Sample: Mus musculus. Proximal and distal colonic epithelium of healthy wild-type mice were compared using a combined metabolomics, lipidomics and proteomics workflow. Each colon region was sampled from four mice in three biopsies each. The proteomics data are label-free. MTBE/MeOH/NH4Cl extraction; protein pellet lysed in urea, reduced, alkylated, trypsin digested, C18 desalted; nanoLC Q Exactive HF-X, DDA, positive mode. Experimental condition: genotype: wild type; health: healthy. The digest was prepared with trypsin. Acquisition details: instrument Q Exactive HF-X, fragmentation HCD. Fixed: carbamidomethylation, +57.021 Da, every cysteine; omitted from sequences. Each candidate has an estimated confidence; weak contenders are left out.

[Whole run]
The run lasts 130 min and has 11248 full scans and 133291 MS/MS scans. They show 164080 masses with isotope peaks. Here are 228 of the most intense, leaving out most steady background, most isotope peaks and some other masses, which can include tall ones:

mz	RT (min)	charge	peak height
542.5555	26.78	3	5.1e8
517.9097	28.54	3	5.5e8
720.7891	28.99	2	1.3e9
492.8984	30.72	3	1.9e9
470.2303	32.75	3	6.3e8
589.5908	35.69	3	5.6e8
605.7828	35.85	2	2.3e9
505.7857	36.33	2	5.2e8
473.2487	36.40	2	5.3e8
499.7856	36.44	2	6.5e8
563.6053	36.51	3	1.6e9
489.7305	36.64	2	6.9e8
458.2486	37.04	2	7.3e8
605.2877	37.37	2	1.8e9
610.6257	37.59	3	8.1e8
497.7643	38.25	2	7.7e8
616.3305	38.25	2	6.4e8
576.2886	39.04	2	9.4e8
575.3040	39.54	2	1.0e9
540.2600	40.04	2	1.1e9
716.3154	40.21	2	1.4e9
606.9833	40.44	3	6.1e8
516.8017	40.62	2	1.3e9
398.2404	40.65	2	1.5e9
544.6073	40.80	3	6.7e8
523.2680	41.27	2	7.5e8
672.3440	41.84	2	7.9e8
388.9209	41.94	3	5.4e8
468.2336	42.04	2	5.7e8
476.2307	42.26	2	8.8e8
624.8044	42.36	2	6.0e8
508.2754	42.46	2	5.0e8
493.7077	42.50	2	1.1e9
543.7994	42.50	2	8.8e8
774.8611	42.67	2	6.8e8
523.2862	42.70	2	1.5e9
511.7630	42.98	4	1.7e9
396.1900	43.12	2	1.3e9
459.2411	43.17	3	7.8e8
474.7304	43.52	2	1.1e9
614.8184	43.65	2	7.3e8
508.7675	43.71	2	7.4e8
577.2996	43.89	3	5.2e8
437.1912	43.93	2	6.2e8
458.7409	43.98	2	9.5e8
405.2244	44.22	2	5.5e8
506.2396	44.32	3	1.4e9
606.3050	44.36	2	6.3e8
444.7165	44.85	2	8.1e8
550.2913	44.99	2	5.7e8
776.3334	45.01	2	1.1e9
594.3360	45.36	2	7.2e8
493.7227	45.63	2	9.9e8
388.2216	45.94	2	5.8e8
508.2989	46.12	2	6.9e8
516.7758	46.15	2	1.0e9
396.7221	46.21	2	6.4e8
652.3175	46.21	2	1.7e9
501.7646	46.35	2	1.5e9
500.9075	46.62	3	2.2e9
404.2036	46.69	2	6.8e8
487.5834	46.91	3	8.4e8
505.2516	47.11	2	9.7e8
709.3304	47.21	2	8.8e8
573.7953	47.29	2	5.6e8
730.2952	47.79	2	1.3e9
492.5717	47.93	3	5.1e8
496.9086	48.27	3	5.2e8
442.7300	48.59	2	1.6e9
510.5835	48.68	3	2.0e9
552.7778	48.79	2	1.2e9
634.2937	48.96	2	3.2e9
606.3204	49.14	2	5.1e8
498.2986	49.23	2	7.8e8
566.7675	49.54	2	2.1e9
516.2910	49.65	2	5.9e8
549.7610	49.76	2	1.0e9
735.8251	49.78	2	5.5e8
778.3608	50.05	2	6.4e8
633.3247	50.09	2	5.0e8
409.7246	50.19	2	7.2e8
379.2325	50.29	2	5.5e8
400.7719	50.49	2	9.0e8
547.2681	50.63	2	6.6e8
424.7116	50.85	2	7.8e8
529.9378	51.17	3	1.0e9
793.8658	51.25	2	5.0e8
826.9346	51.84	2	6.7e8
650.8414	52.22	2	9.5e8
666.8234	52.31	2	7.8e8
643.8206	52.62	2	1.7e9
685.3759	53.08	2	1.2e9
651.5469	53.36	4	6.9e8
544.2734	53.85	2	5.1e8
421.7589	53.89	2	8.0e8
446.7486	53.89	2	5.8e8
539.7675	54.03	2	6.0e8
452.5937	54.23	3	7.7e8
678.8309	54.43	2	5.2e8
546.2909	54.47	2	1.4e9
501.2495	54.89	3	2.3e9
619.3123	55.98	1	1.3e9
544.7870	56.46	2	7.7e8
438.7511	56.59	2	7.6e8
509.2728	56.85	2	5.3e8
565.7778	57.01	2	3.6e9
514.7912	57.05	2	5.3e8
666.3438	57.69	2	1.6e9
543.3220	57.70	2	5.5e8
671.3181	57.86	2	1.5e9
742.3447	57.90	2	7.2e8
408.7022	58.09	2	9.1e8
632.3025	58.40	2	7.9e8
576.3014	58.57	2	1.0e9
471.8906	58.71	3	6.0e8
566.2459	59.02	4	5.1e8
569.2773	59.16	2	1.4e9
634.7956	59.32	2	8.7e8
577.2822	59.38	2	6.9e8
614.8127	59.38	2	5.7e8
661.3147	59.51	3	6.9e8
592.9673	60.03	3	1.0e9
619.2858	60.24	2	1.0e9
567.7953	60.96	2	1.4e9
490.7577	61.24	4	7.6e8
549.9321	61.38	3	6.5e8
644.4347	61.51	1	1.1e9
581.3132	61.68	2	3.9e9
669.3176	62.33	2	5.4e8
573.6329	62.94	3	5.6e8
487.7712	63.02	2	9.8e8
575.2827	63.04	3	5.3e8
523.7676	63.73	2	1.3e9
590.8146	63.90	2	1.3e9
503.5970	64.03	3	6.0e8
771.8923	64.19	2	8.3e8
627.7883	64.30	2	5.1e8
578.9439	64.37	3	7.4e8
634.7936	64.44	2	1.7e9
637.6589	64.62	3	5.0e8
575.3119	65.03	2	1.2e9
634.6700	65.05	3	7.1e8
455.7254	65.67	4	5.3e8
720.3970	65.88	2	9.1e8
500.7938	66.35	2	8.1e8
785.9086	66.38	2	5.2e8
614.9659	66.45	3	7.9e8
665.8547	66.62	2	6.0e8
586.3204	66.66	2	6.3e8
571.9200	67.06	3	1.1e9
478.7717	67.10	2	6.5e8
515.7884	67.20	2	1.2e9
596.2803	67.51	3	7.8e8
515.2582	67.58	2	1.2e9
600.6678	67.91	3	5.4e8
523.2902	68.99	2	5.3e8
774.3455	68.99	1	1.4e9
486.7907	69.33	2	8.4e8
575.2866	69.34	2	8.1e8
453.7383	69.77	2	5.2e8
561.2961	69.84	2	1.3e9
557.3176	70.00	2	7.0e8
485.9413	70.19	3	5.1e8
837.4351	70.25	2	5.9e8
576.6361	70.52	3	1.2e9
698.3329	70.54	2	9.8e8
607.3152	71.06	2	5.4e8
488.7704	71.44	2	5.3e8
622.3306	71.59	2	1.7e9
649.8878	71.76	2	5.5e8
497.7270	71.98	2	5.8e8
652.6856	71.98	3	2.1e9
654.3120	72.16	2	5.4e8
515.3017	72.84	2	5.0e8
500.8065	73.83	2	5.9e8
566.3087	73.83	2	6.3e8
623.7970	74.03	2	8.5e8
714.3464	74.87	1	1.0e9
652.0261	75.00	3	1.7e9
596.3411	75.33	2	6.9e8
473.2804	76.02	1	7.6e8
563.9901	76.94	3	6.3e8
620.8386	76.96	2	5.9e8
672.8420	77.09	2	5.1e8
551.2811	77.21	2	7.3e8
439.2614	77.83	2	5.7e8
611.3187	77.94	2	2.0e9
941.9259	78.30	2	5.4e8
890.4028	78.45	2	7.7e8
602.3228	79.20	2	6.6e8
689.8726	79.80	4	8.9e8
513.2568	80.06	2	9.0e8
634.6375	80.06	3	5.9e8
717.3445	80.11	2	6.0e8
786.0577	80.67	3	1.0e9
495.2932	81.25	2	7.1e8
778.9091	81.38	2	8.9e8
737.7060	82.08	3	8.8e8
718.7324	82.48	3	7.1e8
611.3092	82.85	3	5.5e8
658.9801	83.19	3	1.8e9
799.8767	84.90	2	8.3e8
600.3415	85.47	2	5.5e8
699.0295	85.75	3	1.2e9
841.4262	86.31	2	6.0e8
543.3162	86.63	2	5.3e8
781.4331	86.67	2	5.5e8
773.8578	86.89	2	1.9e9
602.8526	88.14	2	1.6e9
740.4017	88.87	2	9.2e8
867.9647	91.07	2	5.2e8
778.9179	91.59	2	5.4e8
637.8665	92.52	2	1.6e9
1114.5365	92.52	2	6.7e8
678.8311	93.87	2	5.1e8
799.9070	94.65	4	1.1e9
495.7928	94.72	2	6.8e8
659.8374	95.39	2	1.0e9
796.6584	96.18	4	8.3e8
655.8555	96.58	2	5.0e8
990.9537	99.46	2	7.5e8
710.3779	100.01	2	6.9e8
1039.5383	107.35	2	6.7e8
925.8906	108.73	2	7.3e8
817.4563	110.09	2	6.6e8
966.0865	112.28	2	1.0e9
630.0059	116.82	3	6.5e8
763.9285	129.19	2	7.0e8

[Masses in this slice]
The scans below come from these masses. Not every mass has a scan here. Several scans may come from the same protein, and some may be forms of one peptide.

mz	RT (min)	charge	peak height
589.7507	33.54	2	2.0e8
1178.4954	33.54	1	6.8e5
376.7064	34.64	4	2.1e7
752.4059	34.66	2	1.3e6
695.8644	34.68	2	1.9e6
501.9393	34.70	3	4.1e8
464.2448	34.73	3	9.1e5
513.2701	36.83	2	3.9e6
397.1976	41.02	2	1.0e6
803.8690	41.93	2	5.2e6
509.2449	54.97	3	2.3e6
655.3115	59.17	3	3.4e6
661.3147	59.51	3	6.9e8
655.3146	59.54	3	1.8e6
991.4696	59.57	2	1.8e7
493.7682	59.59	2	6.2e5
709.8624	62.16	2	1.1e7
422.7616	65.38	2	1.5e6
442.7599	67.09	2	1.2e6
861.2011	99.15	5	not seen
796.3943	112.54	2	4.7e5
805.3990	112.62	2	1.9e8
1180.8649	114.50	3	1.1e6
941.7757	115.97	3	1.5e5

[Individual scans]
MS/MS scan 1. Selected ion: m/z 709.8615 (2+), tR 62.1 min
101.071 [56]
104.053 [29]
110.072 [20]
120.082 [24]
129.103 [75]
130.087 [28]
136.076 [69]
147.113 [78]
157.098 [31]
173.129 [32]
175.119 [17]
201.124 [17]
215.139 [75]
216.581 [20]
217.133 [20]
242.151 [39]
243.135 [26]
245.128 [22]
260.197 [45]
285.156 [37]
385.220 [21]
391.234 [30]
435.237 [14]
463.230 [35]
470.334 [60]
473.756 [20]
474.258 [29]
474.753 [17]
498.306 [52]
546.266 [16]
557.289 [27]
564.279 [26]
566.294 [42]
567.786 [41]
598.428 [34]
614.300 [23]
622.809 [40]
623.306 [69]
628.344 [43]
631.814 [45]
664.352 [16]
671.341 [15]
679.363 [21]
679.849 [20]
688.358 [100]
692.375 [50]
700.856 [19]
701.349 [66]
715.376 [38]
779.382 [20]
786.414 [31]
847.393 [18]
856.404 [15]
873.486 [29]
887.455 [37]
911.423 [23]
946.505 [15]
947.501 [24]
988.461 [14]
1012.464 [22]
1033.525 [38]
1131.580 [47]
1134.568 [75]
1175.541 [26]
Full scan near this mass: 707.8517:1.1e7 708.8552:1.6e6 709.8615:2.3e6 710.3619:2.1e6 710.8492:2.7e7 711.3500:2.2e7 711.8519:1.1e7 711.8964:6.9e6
Peak assignments:
* 101.071 = imm. Q
* 129.103 = a1+
* 130.087 = y1-NH3+
* 147.113 = y1+
* 157.098 = b1+
* 260.197 = y2+
* 285.156 = b2+
* 470.334 = y4+
* 567.786 = y9++
* 598.428 = y5+
* 622.809 = y10-H2O++
* 623.306 = y10-NH3++
* 631.814 = y10++
* 700.856 = precursor-H2O++
* 701.349 = precursor-NH3++
* 873.486 = y7+
* 1033.525 = y8+
* 1134.568 = y9+
Assignment: [Carbamyl]-LQTCCDKPLLK (90%)
From: Albumin (Alb, P07724)

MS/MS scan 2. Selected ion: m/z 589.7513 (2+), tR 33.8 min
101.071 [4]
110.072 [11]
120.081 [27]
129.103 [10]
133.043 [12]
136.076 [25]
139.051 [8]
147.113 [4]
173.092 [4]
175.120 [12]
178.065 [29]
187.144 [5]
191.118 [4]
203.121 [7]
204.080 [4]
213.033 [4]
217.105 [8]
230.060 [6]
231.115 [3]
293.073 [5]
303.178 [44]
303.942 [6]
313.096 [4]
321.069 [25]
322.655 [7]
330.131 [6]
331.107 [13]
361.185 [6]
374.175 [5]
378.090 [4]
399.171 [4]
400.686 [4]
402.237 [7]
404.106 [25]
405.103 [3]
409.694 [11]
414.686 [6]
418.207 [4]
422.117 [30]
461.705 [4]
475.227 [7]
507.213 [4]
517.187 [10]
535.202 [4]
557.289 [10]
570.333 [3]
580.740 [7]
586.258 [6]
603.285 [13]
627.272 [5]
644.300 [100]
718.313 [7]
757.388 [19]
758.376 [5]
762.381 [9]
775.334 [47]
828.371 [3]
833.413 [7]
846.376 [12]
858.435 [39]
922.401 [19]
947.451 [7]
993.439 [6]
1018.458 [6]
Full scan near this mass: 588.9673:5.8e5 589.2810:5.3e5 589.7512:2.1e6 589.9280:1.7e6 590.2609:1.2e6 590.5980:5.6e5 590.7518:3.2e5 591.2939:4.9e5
Peak assignments:
* 101.071 = imm. Q
* 133.043 = a1+
* 175.120 = y1+
* 293.073 = a2+
* 303.178 = y2+
* 321.069 = b2+
* 322.655 = y5++
* 404.106 = b3-H2O+
* 418.207 = y3+
* 422.117 = b3+
* 517.187 = b4-H2O+
* 535.202 = b4+
* 580.740 = precursor-H2O++
* 627.272 = y5-NH3+
* 644.300 = y5+
* 757.388 = y6+
* 858.435 = y7+
* 1018.458 = y8+
Assignment: CCTLPEDQR (99%)
From: Albumin (Alb, P07724)
Probable second peptide in the scan: HKDGSYSAFGDQNGER (3+), giving y3+ 361.185, y4+ 475.227, y5+ 603.285, y6+ 718.313, y7+ 775.334, b8+ 846.376, y8+ 922.401, b9+ 993.439

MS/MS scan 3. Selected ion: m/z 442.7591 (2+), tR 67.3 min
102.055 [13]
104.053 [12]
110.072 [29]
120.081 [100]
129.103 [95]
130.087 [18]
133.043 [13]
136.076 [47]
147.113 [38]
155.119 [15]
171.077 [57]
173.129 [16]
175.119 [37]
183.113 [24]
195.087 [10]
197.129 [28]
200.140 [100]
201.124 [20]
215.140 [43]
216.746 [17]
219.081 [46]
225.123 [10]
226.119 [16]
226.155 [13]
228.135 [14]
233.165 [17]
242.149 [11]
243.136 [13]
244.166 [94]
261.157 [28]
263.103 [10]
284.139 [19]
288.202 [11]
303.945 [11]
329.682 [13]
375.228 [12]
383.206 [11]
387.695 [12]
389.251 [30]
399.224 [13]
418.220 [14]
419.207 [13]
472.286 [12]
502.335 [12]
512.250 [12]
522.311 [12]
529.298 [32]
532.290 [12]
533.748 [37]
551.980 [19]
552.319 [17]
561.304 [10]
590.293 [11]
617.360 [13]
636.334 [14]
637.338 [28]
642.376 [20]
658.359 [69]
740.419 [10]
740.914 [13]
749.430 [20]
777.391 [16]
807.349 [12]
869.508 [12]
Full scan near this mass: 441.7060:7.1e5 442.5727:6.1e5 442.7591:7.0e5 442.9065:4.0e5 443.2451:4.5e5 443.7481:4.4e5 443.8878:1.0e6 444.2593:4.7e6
Peak assignments:
* 102.055 = a1+
* 129.103 = y1-H2O+
* 130.087 = y1-NH3+
* 147.113 = y1+
* 215.140 = a2+
* 225.123 = b2-H2O+
* 226.155 = y2-H2O+
* 243.136 = b2+
* 244.166 = y2+
* 472.286 = y4+
* 529.298 = y5+
* 642.376 = y6+
Assignment: EILGLDPK (99%)
From: GDP-fucose protein O-fucosyltransferase 2 (Pofut2, Q8VHI3)

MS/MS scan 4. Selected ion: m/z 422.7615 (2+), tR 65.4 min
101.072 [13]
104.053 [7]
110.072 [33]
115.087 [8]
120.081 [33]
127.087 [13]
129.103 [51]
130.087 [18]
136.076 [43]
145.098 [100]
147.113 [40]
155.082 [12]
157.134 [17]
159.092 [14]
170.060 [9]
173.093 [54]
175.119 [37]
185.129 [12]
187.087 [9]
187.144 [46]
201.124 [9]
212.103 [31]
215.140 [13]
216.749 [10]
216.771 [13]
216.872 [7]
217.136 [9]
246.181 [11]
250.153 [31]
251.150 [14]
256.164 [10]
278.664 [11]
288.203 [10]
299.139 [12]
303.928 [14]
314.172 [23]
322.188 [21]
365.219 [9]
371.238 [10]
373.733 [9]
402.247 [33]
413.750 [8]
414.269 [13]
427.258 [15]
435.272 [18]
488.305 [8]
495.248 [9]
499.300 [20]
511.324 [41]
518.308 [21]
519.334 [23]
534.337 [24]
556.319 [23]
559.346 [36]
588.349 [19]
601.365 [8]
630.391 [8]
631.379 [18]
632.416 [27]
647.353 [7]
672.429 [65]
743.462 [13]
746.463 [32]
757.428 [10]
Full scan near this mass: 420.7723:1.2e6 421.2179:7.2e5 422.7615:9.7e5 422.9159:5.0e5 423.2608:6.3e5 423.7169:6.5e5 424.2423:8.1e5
Peak assignments:
* 129.103 = y1-H2O+
* 130.087 = y1-NH3+
* 145.098 = a2+
* 147.113 = y1+
* 155.082 = b2-H2O+
* 173.093 = b2+
* 246.181 = y2+
* 256.164 = internal-ALA
* 314.172 = internal-LAE
* 427.258 = internal-LAEL
* 488.305 = y4+
* 559.346 = y5+
* 672.429 = y6+
* 743.462 = y7+
Assignment: TALAELVK (99%)
From: Albumin (Alb, P07724)

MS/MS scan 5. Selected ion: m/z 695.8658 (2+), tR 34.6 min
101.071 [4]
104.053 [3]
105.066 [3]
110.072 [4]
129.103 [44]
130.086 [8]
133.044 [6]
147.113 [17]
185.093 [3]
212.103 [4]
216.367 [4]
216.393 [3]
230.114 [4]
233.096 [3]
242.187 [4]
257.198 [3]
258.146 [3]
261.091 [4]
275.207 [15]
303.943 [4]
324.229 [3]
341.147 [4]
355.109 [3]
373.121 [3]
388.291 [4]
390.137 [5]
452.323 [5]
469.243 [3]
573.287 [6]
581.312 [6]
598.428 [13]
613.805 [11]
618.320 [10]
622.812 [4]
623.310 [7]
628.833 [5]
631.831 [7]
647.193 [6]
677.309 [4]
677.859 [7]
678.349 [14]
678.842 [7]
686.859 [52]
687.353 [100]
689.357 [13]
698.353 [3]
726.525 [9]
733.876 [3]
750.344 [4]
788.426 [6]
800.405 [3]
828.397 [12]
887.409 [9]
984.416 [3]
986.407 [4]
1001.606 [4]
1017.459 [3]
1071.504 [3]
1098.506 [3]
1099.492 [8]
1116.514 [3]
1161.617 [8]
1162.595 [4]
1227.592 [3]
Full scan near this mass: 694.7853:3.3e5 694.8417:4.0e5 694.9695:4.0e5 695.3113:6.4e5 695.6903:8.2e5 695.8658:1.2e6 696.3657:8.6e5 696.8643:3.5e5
Peak assignments:
* 101.071 = a1+
* 129.103 = y1-H2O+
* 130.086 = y1-NH3+
* 133.044 = imm. C(cam)
* 147.113 = y1+
* 212.103 = b2-H2O+
* 230.114 = b2+
* 242.187 = internal-LK
* 257.198 = y2-H2O+
* 275.207 = y2+
* 324.229 = internal-PLL
* 373.121 = b3-NH3+
* 388.291 = y3+
* 390.137 = b3+
* 452.323 = internal-KPLL
* 581.312 = y9++
* 598.428 = y5+
* 613.805 = b10-H2O++
* 622.812 = b10++
* 623.310 = y10-NH3++
* 631.831 = y10++
* 647.193 = b5-H2O+
* 686.859 = precursor-H2O++
* 687.353 = precursor-NH3++
* 726.525 = y6+
* 986.407 = b8-NH3+
* 1098.506 = b9-H2O+
* 1099.492 = b9-NH3+
* 1116.514 = b9+
* 1161.617 = y9+
* 1227.592 = b10-NH3+
Assignment: QTCCDKPLLKK (99%)
From: Albumin (Alb, P07724)

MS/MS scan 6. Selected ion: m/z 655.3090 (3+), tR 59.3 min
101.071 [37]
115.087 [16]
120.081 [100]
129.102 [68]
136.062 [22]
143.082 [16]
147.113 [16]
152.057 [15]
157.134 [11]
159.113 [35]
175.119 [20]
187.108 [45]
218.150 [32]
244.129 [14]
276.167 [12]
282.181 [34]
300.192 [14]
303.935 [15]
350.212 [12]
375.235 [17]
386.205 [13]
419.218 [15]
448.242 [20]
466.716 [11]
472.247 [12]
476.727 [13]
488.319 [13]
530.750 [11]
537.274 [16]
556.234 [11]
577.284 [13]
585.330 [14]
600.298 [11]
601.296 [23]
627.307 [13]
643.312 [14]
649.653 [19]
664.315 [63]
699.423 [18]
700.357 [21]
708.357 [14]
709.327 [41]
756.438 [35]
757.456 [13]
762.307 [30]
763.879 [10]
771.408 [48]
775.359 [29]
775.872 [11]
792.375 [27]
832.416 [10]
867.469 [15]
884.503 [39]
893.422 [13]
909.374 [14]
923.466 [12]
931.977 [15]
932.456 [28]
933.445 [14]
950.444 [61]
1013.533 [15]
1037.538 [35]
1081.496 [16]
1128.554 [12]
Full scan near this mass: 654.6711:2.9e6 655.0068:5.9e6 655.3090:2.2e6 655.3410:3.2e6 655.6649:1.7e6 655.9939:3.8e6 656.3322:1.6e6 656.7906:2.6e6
Peak assignments:
* 115.087 = a2+
* 120.081 = imm. F
* 143.082 = b2+
* 175.119 = y1+
* 276.167 = y2+
* 350.212 = y6++
* 375.235 = y3+
* 386.205 = b4+
* 488.319 = y4+
* 699.423 = y6+
* 756.438 = y7+
* 762.307 = b7+
* 867.469 = y8+
* 909.374 = b8+
* 1037.538 = y10-H2O+
Assignment: AADKDTCFSTE[Dehydrated]GPNLVTR (55%); or AADKDTCFST[Dehydrated]EGPNLVTR (20%); or AADKDTCFS[Dehydrated]TEGPNLVTR (15%)
The site of the modification is ambiguous.
From: Albumin (Alb, P07724)

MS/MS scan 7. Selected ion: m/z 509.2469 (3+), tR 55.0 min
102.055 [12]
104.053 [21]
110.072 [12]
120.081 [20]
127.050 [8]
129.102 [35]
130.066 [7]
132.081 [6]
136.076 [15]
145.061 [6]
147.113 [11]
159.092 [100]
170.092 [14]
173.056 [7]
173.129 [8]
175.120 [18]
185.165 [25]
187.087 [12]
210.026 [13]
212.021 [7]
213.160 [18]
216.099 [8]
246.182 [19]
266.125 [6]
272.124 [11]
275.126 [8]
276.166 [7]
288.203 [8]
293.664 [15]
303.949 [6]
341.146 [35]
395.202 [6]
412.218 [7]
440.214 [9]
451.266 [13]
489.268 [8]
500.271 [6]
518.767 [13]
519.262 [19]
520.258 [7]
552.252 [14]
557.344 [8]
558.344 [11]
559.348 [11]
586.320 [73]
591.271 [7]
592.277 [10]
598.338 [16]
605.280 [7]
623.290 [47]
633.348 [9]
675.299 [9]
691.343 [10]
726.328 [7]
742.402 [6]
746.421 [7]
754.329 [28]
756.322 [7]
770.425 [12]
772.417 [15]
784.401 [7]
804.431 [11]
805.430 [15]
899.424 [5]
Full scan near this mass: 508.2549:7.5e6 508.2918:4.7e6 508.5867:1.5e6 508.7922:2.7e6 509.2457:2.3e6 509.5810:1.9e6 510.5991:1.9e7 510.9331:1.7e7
Peak assignments:
* 104.053 = imm. M
* 110.072 = imm. H
* 129.102 = y1-H2O+
* 147.113 = y1+
* 159.092 = imm. W
* 216.099 = internal-ASG
* 246.182 = y2+
* 266.125 = b3+
* 293.664 = y6++
* 341.146 = internal-PGAD
* 440.214 = internal-PGADV
* 489.268 = y5+
* 552.252 = b7+
* 586.320 = y6+
* 605.280 = b8-H2O+
* 623.290 = b8+
* 754.329 = b9+
Assignment: AGHASGAAMWPGADVK (99%)
From: Ectonucleotide pyrophosphatase/phosphodiesterase family member 5 (Enpp5, Q9EQG7)

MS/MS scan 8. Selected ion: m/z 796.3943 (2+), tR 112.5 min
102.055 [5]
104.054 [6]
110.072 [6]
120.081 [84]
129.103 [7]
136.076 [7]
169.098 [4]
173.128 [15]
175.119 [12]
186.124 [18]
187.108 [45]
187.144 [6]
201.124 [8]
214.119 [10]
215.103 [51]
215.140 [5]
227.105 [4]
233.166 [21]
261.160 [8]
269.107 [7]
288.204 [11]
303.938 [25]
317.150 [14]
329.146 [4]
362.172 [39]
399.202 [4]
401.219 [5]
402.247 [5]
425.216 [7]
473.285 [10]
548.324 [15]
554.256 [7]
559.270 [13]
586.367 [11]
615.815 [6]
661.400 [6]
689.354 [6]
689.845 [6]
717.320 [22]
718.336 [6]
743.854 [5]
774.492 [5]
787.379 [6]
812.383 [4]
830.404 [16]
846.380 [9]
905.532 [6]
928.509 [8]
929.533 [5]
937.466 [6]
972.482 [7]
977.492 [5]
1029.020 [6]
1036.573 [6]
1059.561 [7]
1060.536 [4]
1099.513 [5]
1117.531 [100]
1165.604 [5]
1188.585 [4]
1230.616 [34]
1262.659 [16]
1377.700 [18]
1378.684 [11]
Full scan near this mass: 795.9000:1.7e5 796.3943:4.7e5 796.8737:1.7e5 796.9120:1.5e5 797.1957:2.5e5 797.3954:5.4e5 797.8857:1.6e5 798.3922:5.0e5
Peak assignments:
* 102.055 = imm. E
* 120.081 = imm. F
* 136.076 = imm. Y
* 175.119 = y1+
* 187.108 = a2+
* 215.103 = b2+
* 233.166 = internal-FL-CO
* 261.160 = internal-FL
* 362.172 = b3+
* 401.219 = internal-FLGT[Dehydrated]
* 425.216 = y3+
* 554.256 = y4+
* 559.270 = y9++
* 615.815 = y10++
* 689.354 = y11++
* 717.320 = y5+
* 787.379 = precursor-H2O++
* 830.404 = y6+
* 1099.513 = y9-H2O+
* 1117.531 = y9+
* 1230.616 = y10+
* 1377.700 = y11+
Assignment: DVFLGT[Dehydrated]FLYEYSR (85%)
From: Albumin (Alb, P07724)

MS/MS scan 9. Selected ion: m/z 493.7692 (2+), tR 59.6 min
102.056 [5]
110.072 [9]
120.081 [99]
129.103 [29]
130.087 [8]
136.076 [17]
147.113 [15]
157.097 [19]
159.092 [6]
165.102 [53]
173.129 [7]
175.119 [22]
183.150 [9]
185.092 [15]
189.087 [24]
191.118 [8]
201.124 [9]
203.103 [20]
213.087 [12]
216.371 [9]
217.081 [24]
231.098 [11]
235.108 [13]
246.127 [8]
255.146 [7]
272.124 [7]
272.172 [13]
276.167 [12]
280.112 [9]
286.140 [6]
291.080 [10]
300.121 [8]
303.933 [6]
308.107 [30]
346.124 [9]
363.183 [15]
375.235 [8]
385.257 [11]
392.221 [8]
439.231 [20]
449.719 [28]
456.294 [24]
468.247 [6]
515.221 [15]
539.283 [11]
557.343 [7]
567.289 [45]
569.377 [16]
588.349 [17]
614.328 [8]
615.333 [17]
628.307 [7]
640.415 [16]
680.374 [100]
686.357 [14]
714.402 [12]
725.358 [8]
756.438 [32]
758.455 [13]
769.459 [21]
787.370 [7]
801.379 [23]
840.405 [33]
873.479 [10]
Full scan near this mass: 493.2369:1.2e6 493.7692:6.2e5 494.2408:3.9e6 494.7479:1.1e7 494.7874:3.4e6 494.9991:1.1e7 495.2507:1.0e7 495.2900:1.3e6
Peak assignments:
* 102.056 = imm. E
* 175.119 = y1+
* 189.087 = a2+
* 217.081 = b2+
* 255.146 = y2-NH3+
* 272.172 = y2+
* 346.124 = b3+
* 385.257 = y3+
* 456.294 = y4+
* 569.377 = y5+
* 640.415 = y6+
* 769.459 = y7+
Assignment: SEEALALPR at M+1 (90%)

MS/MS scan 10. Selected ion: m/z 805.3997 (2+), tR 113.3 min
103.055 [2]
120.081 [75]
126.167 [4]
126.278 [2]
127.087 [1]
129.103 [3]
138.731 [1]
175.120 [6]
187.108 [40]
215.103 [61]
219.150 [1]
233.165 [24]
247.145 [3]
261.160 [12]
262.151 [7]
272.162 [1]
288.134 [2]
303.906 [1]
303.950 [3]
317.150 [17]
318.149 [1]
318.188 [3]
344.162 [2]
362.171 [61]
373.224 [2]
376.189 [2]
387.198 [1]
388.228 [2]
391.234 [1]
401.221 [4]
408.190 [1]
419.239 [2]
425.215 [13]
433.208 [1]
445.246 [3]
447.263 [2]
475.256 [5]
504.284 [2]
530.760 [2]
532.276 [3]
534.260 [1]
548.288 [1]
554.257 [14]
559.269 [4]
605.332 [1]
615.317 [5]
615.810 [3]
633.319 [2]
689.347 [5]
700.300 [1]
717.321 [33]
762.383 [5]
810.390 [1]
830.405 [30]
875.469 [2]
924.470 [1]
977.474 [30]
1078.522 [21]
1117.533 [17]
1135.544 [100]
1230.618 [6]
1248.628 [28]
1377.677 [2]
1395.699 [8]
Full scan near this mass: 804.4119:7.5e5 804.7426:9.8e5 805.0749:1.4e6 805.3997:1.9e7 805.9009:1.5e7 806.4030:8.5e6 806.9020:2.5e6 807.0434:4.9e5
Relative to scan 8, the neutral mass is about 18.01 Da heavier. Shared peaks include scan 8's b2+, b3+, y1+, y3+, y4+, y5+ and y6+. Shifted by that mass: scan 8's y9+ to 1135.544, y10+ to 1248.628, y11+ to 1395.699.
Peak assignments:
* 120.081 = imm. F
* 175.120 = y1+
* 187.108 = a2+
* 215.103 = b2+
* 219.150 = internal-VF-CO
* 233.165 = internal-FL-CO
* 247.145 = internal-VF
* 261.160 = internal-FL
* 262.151 = y2+
* 272.162 = internal-LGT
* 344.162 = b3-H2O+
* 362.171 = b3+
* 408.190 = y3-NH3+
* 425.215 = y3+
* 447.263 = a4+
* 475.256 = b4+
* 504.284 = a5+
* 530.760 = y8-H2O++
* 532.276 = b5+
* 554.257 = y4+
* 559.269 = y9-H2O++
* 605.332 = a6+
* 615.317 = b6-H2O+
* 615.810 = y10-H2O++
* 633.319 = b6+
* 689.347 = y11-H2O++
* 700.300 = y5-NH3+
* 717.321 = y5+
* 762.383 = b7-H2O+
* 830.405 = y6+
* 875.469 = b8-H2O+
* 977.474 = y7+
* 1078.522 = y8+
* 1117.533 = y9-H2O+
* 1135.544 = y9+
* 1230.618 = y10-H2O+
* 1248.628 = y10+
* 1377.677 = y11-H2O+
* 1395.699 = y11+
Assignment: DVFLGTFLYEYSR (99%)
From: Albumin (Alb, P07724)

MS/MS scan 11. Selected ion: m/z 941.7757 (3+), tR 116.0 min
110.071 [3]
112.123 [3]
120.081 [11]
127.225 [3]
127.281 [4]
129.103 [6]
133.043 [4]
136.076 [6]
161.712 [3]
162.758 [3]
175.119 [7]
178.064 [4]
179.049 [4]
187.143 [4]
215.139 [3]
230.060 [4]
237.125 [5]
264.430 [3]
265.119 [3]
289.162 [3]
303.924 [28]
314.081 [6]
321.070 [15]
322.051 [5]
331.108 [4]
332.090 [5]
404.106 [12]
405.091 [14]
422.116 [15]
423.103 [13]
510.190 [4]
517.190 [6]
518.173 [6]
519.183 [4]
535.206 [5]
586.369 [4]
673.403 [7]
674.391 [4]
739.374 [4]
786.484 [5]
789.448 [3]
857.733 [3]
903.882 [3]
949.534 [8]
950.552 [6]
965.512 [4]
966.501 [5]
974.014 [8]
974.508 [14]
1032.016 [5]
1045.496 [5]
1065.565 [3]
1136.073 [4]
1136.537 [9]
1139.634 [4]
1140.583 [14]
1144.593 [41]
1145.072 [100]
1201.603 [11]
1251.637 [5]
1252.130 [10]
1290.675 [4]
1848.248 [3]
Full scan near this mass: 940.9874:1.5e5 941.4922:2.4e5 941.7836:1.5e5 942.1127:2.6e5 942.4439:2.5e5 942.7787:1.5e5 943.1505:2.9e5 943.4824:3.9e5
Relative to scan 2, the neutral mass is about 1644.82 Da heavier. The peaks in common include that scan's b2+, b3+, b4+ and y1+. Moved by the same mass, divided by the ion's charge: that scan's y5++ to 1145.072 (y19++ here).
Peak assignments:
* 133.043 = a1+
* 136.076 = imm. Y
* 175.119 = y1+
* 187.143 = internal-TL-CO
* 215.139 = internal-TL
* 289.162 = y2+
* 321.070 = b2+
* 404.106 = b3-H2O+
* 422.116 = b3+
* 517.190 = b4-H2O+
* 535.206 = b4+
* 586.369 = y5+
* 673.403 = y6+
* 786.484 = y7+
* 965.512 = y16-H2O++
* 974.508 = y16++
* 1032.016 = y17++
* 1136.073 = y19-H2O++
* 1136.537 = y19-NH3++
* 1145.072 = y19++
* 1201.603 = y20++
* 1252.130 = y21++
Assignment: CCTLPEDQ[Deamidated]RLPCVEDYLSAILNR (70%)
From: Albumin (Alb, P07724), if the peptide is right

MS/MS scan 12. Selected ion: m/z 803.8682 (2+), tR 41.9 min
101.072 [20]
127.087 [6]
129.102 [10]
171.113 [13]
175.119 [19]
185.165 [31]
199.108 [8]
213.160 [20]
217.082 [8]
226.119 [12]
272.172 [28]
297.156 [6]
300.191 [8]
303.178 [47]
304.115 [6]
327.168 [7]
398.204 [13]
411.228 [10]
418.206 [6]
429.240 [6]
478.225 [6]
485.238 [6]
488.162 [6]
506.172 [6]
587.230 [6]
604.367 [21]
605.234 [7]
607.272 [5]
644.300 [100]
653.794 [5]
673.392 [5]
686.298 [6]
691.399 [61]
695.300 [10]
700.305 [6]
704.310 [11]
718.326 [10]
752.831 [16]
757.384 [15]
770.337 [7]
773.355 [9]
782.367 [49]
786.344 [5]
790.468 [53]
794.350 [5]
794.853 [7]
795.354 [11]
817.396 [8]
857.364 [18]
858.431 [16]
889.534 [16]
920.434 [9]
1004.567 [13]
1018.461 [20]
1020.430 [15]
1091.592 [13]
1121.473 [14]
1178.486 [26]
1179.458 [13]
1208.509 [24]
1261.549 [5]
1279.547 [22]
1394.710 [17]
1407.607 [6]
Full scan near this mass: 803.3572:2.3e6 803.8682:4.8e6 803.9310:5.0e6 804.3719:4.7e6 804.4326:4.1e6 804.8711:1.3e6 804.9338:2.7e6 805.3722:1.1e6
Peak assignments: nothing assigned
Assignment: no peptide assigned

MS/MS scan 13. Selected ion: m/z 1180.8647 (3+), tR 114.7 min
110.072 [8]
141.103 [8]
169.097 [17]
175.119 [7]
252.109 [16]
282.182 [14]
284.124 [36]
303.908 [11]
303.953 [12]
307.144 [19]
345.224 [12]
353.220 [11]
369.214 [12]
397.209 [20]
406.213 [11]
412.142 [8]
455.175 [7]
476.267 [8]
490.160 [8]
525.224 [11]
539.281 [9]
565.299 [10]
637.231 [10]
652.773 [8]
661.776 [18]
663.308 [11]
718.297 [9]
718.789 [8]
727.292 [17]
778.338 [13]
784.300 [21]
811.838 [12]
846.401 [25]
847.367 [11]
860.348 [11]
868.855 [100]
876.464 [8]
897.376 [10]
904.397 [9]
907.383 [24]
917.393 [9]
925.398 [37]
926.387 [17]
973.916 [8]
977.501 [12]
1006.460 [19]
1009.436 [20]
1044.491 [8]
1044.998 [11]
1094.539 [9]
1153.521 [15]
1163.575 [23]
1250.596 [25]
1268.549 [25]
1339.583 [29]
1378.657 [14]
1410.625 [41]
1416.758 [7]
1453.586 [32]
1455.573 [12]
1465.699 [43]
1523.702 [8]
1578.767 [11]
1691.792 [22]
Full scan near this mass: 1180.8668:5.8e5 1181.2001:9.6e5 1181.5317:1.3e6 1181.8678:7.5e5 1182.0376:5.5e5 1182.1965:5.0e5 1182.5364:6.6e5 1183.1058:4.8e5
Peak assignments:
* 110.072 = imm. H
* 141.103 = internal-PA-CO
* 169.097 = internal-PA
* 252.109 = b2+
* 282.182 = internal-LPA
* 284.124 = internal-PAD
* 307.144 = y2+
* 353.220 = internal-PAIA
* 397.209 = internal-PADL
* 406.213 = y3+
* 412.142 = b3+
* 525.224 = b4+
* 539.281 = internal-PAIAAD
* 565.299 = internal-PADLPA
* 652.773 = b11-H2O++
* 661.776 = b11++
* 663.308 = y5+
* 718.297 = b12-H2O++
* 727.292 = b12++
* 778.338 = y6+
* 846.401 = y15++
* 868.855 = b15++
* 907.383 = y7+
* 925.398 = b16++
* 973.916 = b17++
* 1006.460 = y8+
* 1009.436 = b18++
* 1044.491 = y19++
* 1044.998 = y19++ iso1
* 1153.521 = y9+
* 1268.549 = y10+
* 1339.583 = y11+
* 1410.625 = y12+
* 1453.586 = b12+
* 1523.702 = y13+
* 1691.792 = y15+
Assignment: [Carbamyl]-AHCLSEVEHDTMPADLPAIAADFVEDQEVCK (60%)
From: Albumin (Alb, P07724), if the peptide is right

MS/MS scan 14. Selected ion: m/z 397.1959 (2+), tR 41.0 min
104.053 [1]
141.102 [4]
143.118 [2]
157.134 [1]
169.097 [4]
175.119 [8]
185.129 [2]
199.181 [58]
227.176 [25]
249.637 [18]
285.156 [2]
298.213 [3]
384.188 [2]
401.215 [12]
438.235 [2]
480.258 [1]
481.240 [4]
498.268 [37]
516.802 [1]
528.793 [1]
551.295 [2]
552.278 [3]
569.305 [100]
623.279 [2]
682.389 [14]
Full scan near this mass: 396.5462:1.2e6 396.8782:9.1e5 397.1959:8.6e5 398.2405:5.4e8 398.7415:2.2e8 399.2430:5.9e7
Peak assignments:
* 143.118 = a2+
* 175.119 = y1+
* 623.279 = y5+
Assignment: AVGDEFR (90%)
From: GDP-fucose protein O-fucosyltransferase 2 (Pofut2, Q8VHI3)

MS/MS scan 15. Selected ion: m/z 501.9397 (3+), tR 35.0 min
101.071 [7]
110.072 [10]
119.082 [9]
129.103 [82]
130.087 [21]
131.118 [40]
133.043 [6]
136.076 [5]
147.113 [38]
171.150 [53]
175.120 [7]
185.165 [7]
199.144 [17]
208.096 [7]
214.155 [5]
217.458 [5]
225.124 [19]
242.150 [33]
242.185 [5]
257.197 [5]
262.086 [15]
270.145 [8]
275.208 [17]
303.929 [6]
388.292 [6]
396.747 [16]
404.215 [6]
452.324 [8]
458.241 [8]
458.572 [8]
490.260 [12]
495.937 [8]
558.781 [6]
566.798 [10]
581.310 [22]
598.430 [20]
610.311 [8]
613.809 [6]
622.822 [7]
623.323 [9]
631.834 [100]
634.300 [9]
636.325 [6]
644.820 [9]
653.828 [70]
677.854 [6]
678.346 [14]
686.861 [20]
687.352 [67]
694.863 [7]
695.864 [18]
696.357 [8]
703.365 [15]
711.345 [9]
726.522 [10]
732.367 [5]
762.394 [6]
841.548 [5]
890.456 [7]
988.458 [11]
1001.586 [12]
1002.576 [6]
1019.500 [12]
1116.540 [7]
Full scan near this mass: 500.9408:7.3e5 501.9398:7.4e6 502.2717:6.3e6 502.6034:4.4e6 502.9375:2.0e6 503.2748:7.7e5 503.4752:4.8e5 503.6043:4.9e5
Against scan 5, this peptide measures about 113.08 Da heavier. The two peak together, so the shorter may have broken off the longer in the ion source. Shared peaks include scan 5's y1+, y2+, y3+, y5+, y6+, y9++ and y10++.
Peak assignments:
* 101.071 = imm. Q
* 129.103 = y1-H2O+
* 130.087 = y1-NH3+
* 133.043 = imm. C(cam)
* 147.113 = y1+
* 214.155 = a2+
* 225.124 = b2-NH3+
* 242.150 = b2+
* 242.185 = internal-LK
* 257.197 = y2-H2O+
* 262.086 = internal-TC
* 275.208 = y2+
* 388.292 = y3+
* 452.324 = internal-KPLL
* 495.937 = precursor-H2O+++
* 581.310 = y9++
* 598.430 = y5+
* 623.323 = y10-NH3++
* 631.834 = y10++
* 686.861 = y11-H2O++
* 687.352 = y11-NH3++
* 695.864 = y11++
* 726.522 = y6+
* 841.548 = y7+
* 1001.586 = y8+
Assignment: LQTCCDKPLLKK (99%)
From: Albumin (Alb, P07724)

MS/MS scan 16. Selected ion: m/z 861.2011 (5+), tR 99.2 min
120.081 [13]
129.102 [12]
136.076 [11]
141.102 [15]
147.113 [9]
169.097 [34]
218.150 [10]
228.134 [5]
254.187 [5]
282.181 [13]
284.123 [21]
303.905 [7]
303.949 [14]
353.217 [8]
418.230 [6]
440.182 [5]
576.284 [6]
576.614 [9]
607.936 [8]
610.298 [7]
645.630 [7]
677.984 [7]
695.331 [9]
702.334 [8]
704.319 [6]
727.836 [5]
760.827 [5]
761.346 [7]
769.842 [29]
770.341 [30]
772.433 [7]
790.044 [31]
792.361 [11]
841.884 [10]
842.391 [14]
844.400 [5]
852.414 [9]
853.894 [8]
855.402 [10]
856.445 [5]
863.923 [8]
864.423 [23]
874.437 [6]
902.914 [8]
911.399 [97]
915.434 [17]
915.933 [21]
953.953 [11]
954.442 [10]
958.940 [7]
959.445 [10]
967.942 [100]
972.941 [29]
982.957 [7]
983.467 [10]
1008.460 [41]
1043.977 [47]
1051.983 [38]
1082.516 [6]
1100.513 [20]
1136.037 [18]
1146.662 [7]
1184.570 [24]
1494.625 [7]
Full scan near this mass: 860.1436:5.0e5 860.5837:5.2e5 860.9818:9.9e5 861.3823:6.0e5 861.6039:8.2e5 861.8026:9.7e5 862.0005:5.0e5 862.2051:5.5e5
Peak assignments:
* 120.081 = imm. F
* 129.102 = y1-H2O+
* 136.076 = imm. Y
* 141.102 = internal-PA-CO
* 147.113 = y1+
* 169.097 = internal-PA
* 218.150 = y2+
* 282.181 = internal-LPA
* 284.123 = internal-PAD
* 353.217 = internal-PAIA
* 418.230 = y4+
* 607.936 = b16+++
* 645.630 = b17+++
* 677.984 = b18+++
* 695.331 = y6+
* 704.319 = b12++
* 727.836 = y12++
* 760.827 = b13-H2O++
* 769.842 = b13++
* 770.341 = b13++ iso1
* 790.044 = y21+++
* 792.361 = y13++
* 841.884 = y14++
* 842.391 = y14++ iso1
* 853.894 = b15++
* 911.399 = b16++
* 915.434 = y15++
* 915.933 = y15++ iso1
* 958.940 = b17-H2O++
* 959.445 = b17-NH3++
* 967.942 = b17++
* 972.941 = y16++
* 983.467 = y8+
* 1008.460 = y17++
* 1043.977 = y18++
* 1051.983 = b19++
* 1082.516 = y9+
* 1100.513 = y19++
* 1136.037 = y20++
* 1184.570 = y21++
Assignment: KAHCLSEVEHDTMPADLPAIAADFVEDQEVCKNYAEAK (99%)
From: Albumin (Alb, P07724)

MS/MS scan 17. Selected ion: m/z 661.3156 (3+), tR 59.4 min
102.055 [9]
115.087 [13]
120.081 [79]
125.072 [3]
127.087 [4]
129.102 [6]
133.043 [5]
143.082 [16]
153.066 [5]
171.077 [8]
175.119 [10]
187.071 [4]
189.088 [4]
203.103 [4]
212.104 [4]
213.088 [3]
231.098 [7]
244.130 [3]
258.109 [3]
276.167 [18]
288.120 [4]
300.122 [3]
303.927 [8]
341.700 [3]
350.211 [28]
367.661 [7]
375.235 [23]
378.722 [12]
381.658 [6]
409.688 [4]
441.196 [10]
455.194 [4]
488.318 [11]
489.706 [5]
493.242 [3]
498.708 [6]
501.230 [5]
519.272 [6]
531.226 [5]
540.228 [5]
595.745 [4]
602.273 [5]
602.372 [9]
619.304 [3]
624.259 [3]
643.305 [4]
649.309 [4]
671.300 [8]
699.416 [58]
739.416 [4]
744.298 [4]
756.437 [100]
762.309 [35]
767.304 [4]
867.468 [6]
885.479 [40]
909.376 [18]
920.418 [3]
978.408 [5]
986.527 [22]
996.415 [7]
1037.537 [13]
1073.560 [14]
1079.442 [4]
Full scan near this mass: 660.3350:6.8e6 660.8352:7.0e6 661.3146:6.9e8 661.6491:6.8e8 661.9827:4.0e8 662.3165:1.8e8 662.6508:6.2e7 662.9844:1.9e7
Peak assignments:
* 102.055 = imm. E
* 115.087 = a2+
* 120.081 = imm. F
* 125.072 = b2-H2O+
* 133.043 = imm. C(cam)
* 143.082 = b2+
* 171.077 = internal-ST-H2O
* 175.119 = y1+
* 187.071 = internal-AD
* 189.088 = internal-ST
* 203.103 = internal-TE-CO
* 212.104 = internal-PN
* 213.088 = internal-TE-H2O
* 231.098 = internal-TE
* 244.130 = internal-DK
* 258.109 = b3+
* 276.167 = y2+
* 288.120 = internal-TEG
* 341.700 = y6-NH3++
* 350.211 = y6++
* 375.235 = y3+
* 378.722 = y7++
* 381.658 = b7++
* 455.194 = b8++
* 488.318 = y4+
* 489.706 = b9-H2O++
* 498.708 = b9++
* 501.230 = b5+
* 540.228 = b10-H2O++
* 602.273 = b6+
* 699.416 = y6+
* 739.416 = y7-NH3+
* 744.298 = b7-H2O+
* 756.437 = y7+
* 762.309 = b7+
* 867.468 = y8-H2O+
* 885.479 = y8+
* 909.376 = b8+
* 978.408 = b9-H2O+
* 986.527 = y9+
* 996.415 = b9+
* 1073.560 = y10+
* 1079.442 = b10-H2O+
Assignment: AADKDTCFSTEGPNLVTR (99%)
From: Albumin (Alb, P07724)

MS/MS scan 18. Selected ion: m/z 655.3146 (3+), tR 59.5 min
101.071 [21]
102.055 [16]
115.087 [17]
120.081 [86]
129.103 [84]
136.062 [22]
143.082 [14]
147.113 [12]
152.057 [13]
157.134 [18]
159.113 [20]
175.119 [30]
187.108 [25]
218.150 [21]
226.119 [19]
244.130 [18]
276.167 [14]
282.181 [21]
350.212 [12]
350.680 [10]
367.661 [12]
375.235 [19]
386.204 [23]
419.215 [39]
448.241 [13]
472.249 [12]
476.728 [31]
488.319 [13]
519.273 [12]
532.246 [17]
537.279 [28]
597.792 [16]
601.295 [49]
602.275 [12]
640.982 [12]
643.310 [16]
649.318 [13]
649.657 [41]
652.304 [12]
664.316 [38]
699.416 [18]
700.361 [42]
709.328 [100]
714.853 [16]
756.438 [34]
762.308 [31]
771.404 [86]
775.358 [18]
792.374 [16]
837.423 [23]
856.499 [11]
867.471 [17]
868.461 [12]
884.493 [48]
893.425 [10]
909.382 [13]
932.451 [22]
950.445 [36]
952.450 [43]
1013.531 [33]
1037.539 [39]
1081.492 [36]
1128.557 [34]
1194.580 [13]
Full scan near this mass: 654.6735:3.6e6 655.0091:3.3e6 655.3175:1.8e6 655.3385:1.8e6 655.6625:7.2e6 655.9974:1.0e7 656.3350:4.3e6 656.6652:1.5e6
Peak assignments:
* 115.087 = a2+
* 120.081 = imm. F
* 143.082 = b2+
* 175.119 = y1+
* 276.167 = y2+
* 350.212 = y6++
* 375.235 = y3+
* 386.204 = b4+
* 488.319 = y4+
* 519.273 = y10-H2O++
* 602.275 = b6+
* 699.416 = y6+
* 756.438 = y7+
* 762.308 = b7+
* 867.471 = y8+
* 909.382 = b8+
* 1037.539 = y10-H2O+
Assignment: AADKDTCFSTE[Dehydrated]GPNLVTR (45%); or AADKDTCFST[Dehydrated]EGPNLVTR (25%); or AADKDTCFS[Dehydrated]TEGPNLVTR (20%)
The site of the modification is ambiguous.
From: Albumin (Alb, P07724)

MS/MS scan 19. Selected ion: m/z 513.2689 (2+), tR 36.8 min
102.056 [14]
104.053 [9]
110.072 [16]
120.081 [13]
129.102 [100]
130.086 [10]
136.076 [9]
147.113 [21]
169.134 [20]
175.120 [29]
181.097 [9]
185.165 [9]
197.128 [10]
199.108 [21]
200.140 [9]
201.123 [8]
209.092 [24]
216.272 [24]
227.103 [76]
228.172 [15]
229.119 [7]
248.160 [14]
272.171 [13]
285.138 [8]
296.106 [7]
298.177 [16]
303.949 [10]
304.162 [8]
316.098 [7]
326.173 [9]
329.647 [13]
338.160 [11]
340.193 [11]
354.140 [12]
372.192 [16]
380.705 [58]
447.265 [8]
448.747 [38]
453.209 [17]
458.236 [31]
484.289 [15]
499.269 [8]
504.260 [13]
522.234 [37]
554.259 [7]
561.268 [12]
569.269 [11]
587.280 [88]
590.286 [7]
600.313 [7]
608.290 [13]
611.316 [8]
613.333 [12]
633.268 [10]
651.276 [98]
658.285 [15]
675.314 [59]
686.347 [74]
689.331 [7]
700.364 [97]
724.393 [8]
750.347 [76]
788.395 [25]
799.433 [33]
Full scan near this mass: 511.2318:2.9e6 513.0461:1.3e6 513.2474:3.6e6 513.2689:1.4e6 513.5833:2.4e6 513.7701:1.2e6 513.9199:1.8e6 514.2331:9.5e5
Peak assignments:
* 102.056 = a1+
* 110.072 = imm. H
* 129.102 = y1-H2O+
* 130.086 = y1-NH3+
* 147.113 = y1+
* 199.108 = a2+
* 209.092 = b2-H2O+
* 227.103 = b2+
* 248.160 = y2+
* 298.177 = a3+
* 326.173 = b3+
* 354.140 = internal-SEH
* 448.747 = y8++
* 453.209 = internal-VSEH
* 484.289 = y4+
* 504.260 = precursor-H2O++
* 613.333 = y5+
* 700.364 = y6+
* 799.433 = y7+
Assignment: [Formyl]-TPVSEHVTK (90%)
From: Albumin (Alb, P07724)

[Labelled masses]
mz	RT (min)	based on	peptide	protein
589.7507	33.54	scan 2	CCTLPEDQR	Alb
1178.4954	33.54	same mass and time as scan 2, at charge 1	CCTLPEDQR	Alb
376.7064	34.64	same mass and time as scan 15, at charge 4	LQTCCDKPLLKK	Alb
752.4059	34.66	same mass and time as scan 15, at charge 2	LQTCCDKPLLKK	Alb
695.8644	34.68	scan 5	QTCCDKPLLKK	Alb
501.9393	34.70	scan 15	LQTCCDKPLLKK	Alb
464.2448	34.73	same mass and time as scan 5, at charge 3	QTCCDKPLLKK	Alb
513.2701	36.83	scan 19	[Formyl]-TPVSEHVTK	Alb
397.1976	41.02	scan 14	AVGDEFR	Pofut2
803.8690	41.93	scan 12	not assigned	-
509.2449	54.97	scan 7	AGHASGAAMWPGADVK	Enpp5
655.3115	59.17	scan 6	AADKDTCFSTE[Dehydrated]GPNLVTR (site uncertain)	Alb
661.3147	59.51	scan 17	AADKDTCFSTEGPNLVTR	Alb
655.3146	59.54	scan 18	AADKDTCFSTE[Dehydrated]GPNLVTR (site uncertain)	Alb
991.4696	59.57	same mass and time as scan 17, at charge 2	AADKDTCFSTEGPNLVTR	Alb
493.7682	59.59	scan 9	SEEALALPR at M+1	-
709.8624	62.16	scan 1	[Carbamyl]-LQTCCDKPLLK	Alb
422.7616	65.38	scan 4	TALAELVK	Alb
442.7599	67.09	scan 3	EILGLDPK	Pofut2
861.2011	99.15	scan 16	KAHCLSEVEHDTMPADLPAIAADFVEDQEVCKNYAEAK	Alb
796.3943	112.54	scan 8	DVFLGT[Dehydrated]FLYEYSR	Alb
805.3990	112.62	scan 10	DVFLGTFLYEYSR	Alb
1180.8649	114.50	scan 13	[Carbamyl]-AHCLSEVEHDTMPADLPAIAADFVEDQEVCK (uncertain)	Alb, if the peptide is right
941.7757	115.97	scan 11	CCTLPEDQ[Deamidated]RLPCVEDYLSAILNR (uncertain)	Alb, if the peptide is right

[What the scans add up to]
- Scans 1, 2, 4, 5, 6, 8, 10, 15, 16, 17, 18 and 19: 9 peptides of Albumin (Alb, P07724). These scans cover residues 299-360, 461-469, 491-499, 551-558 and 585-602 of its 608 residues. Scans 11 and 13 may belong here too.
- Scans 3 and 14: 2 peptides of GDP-fucose protein O-fucosyltransferase 2 (Pofut2, Q8VHI3). These scans cover residues 248-254 and 398-405 of its 429 residues.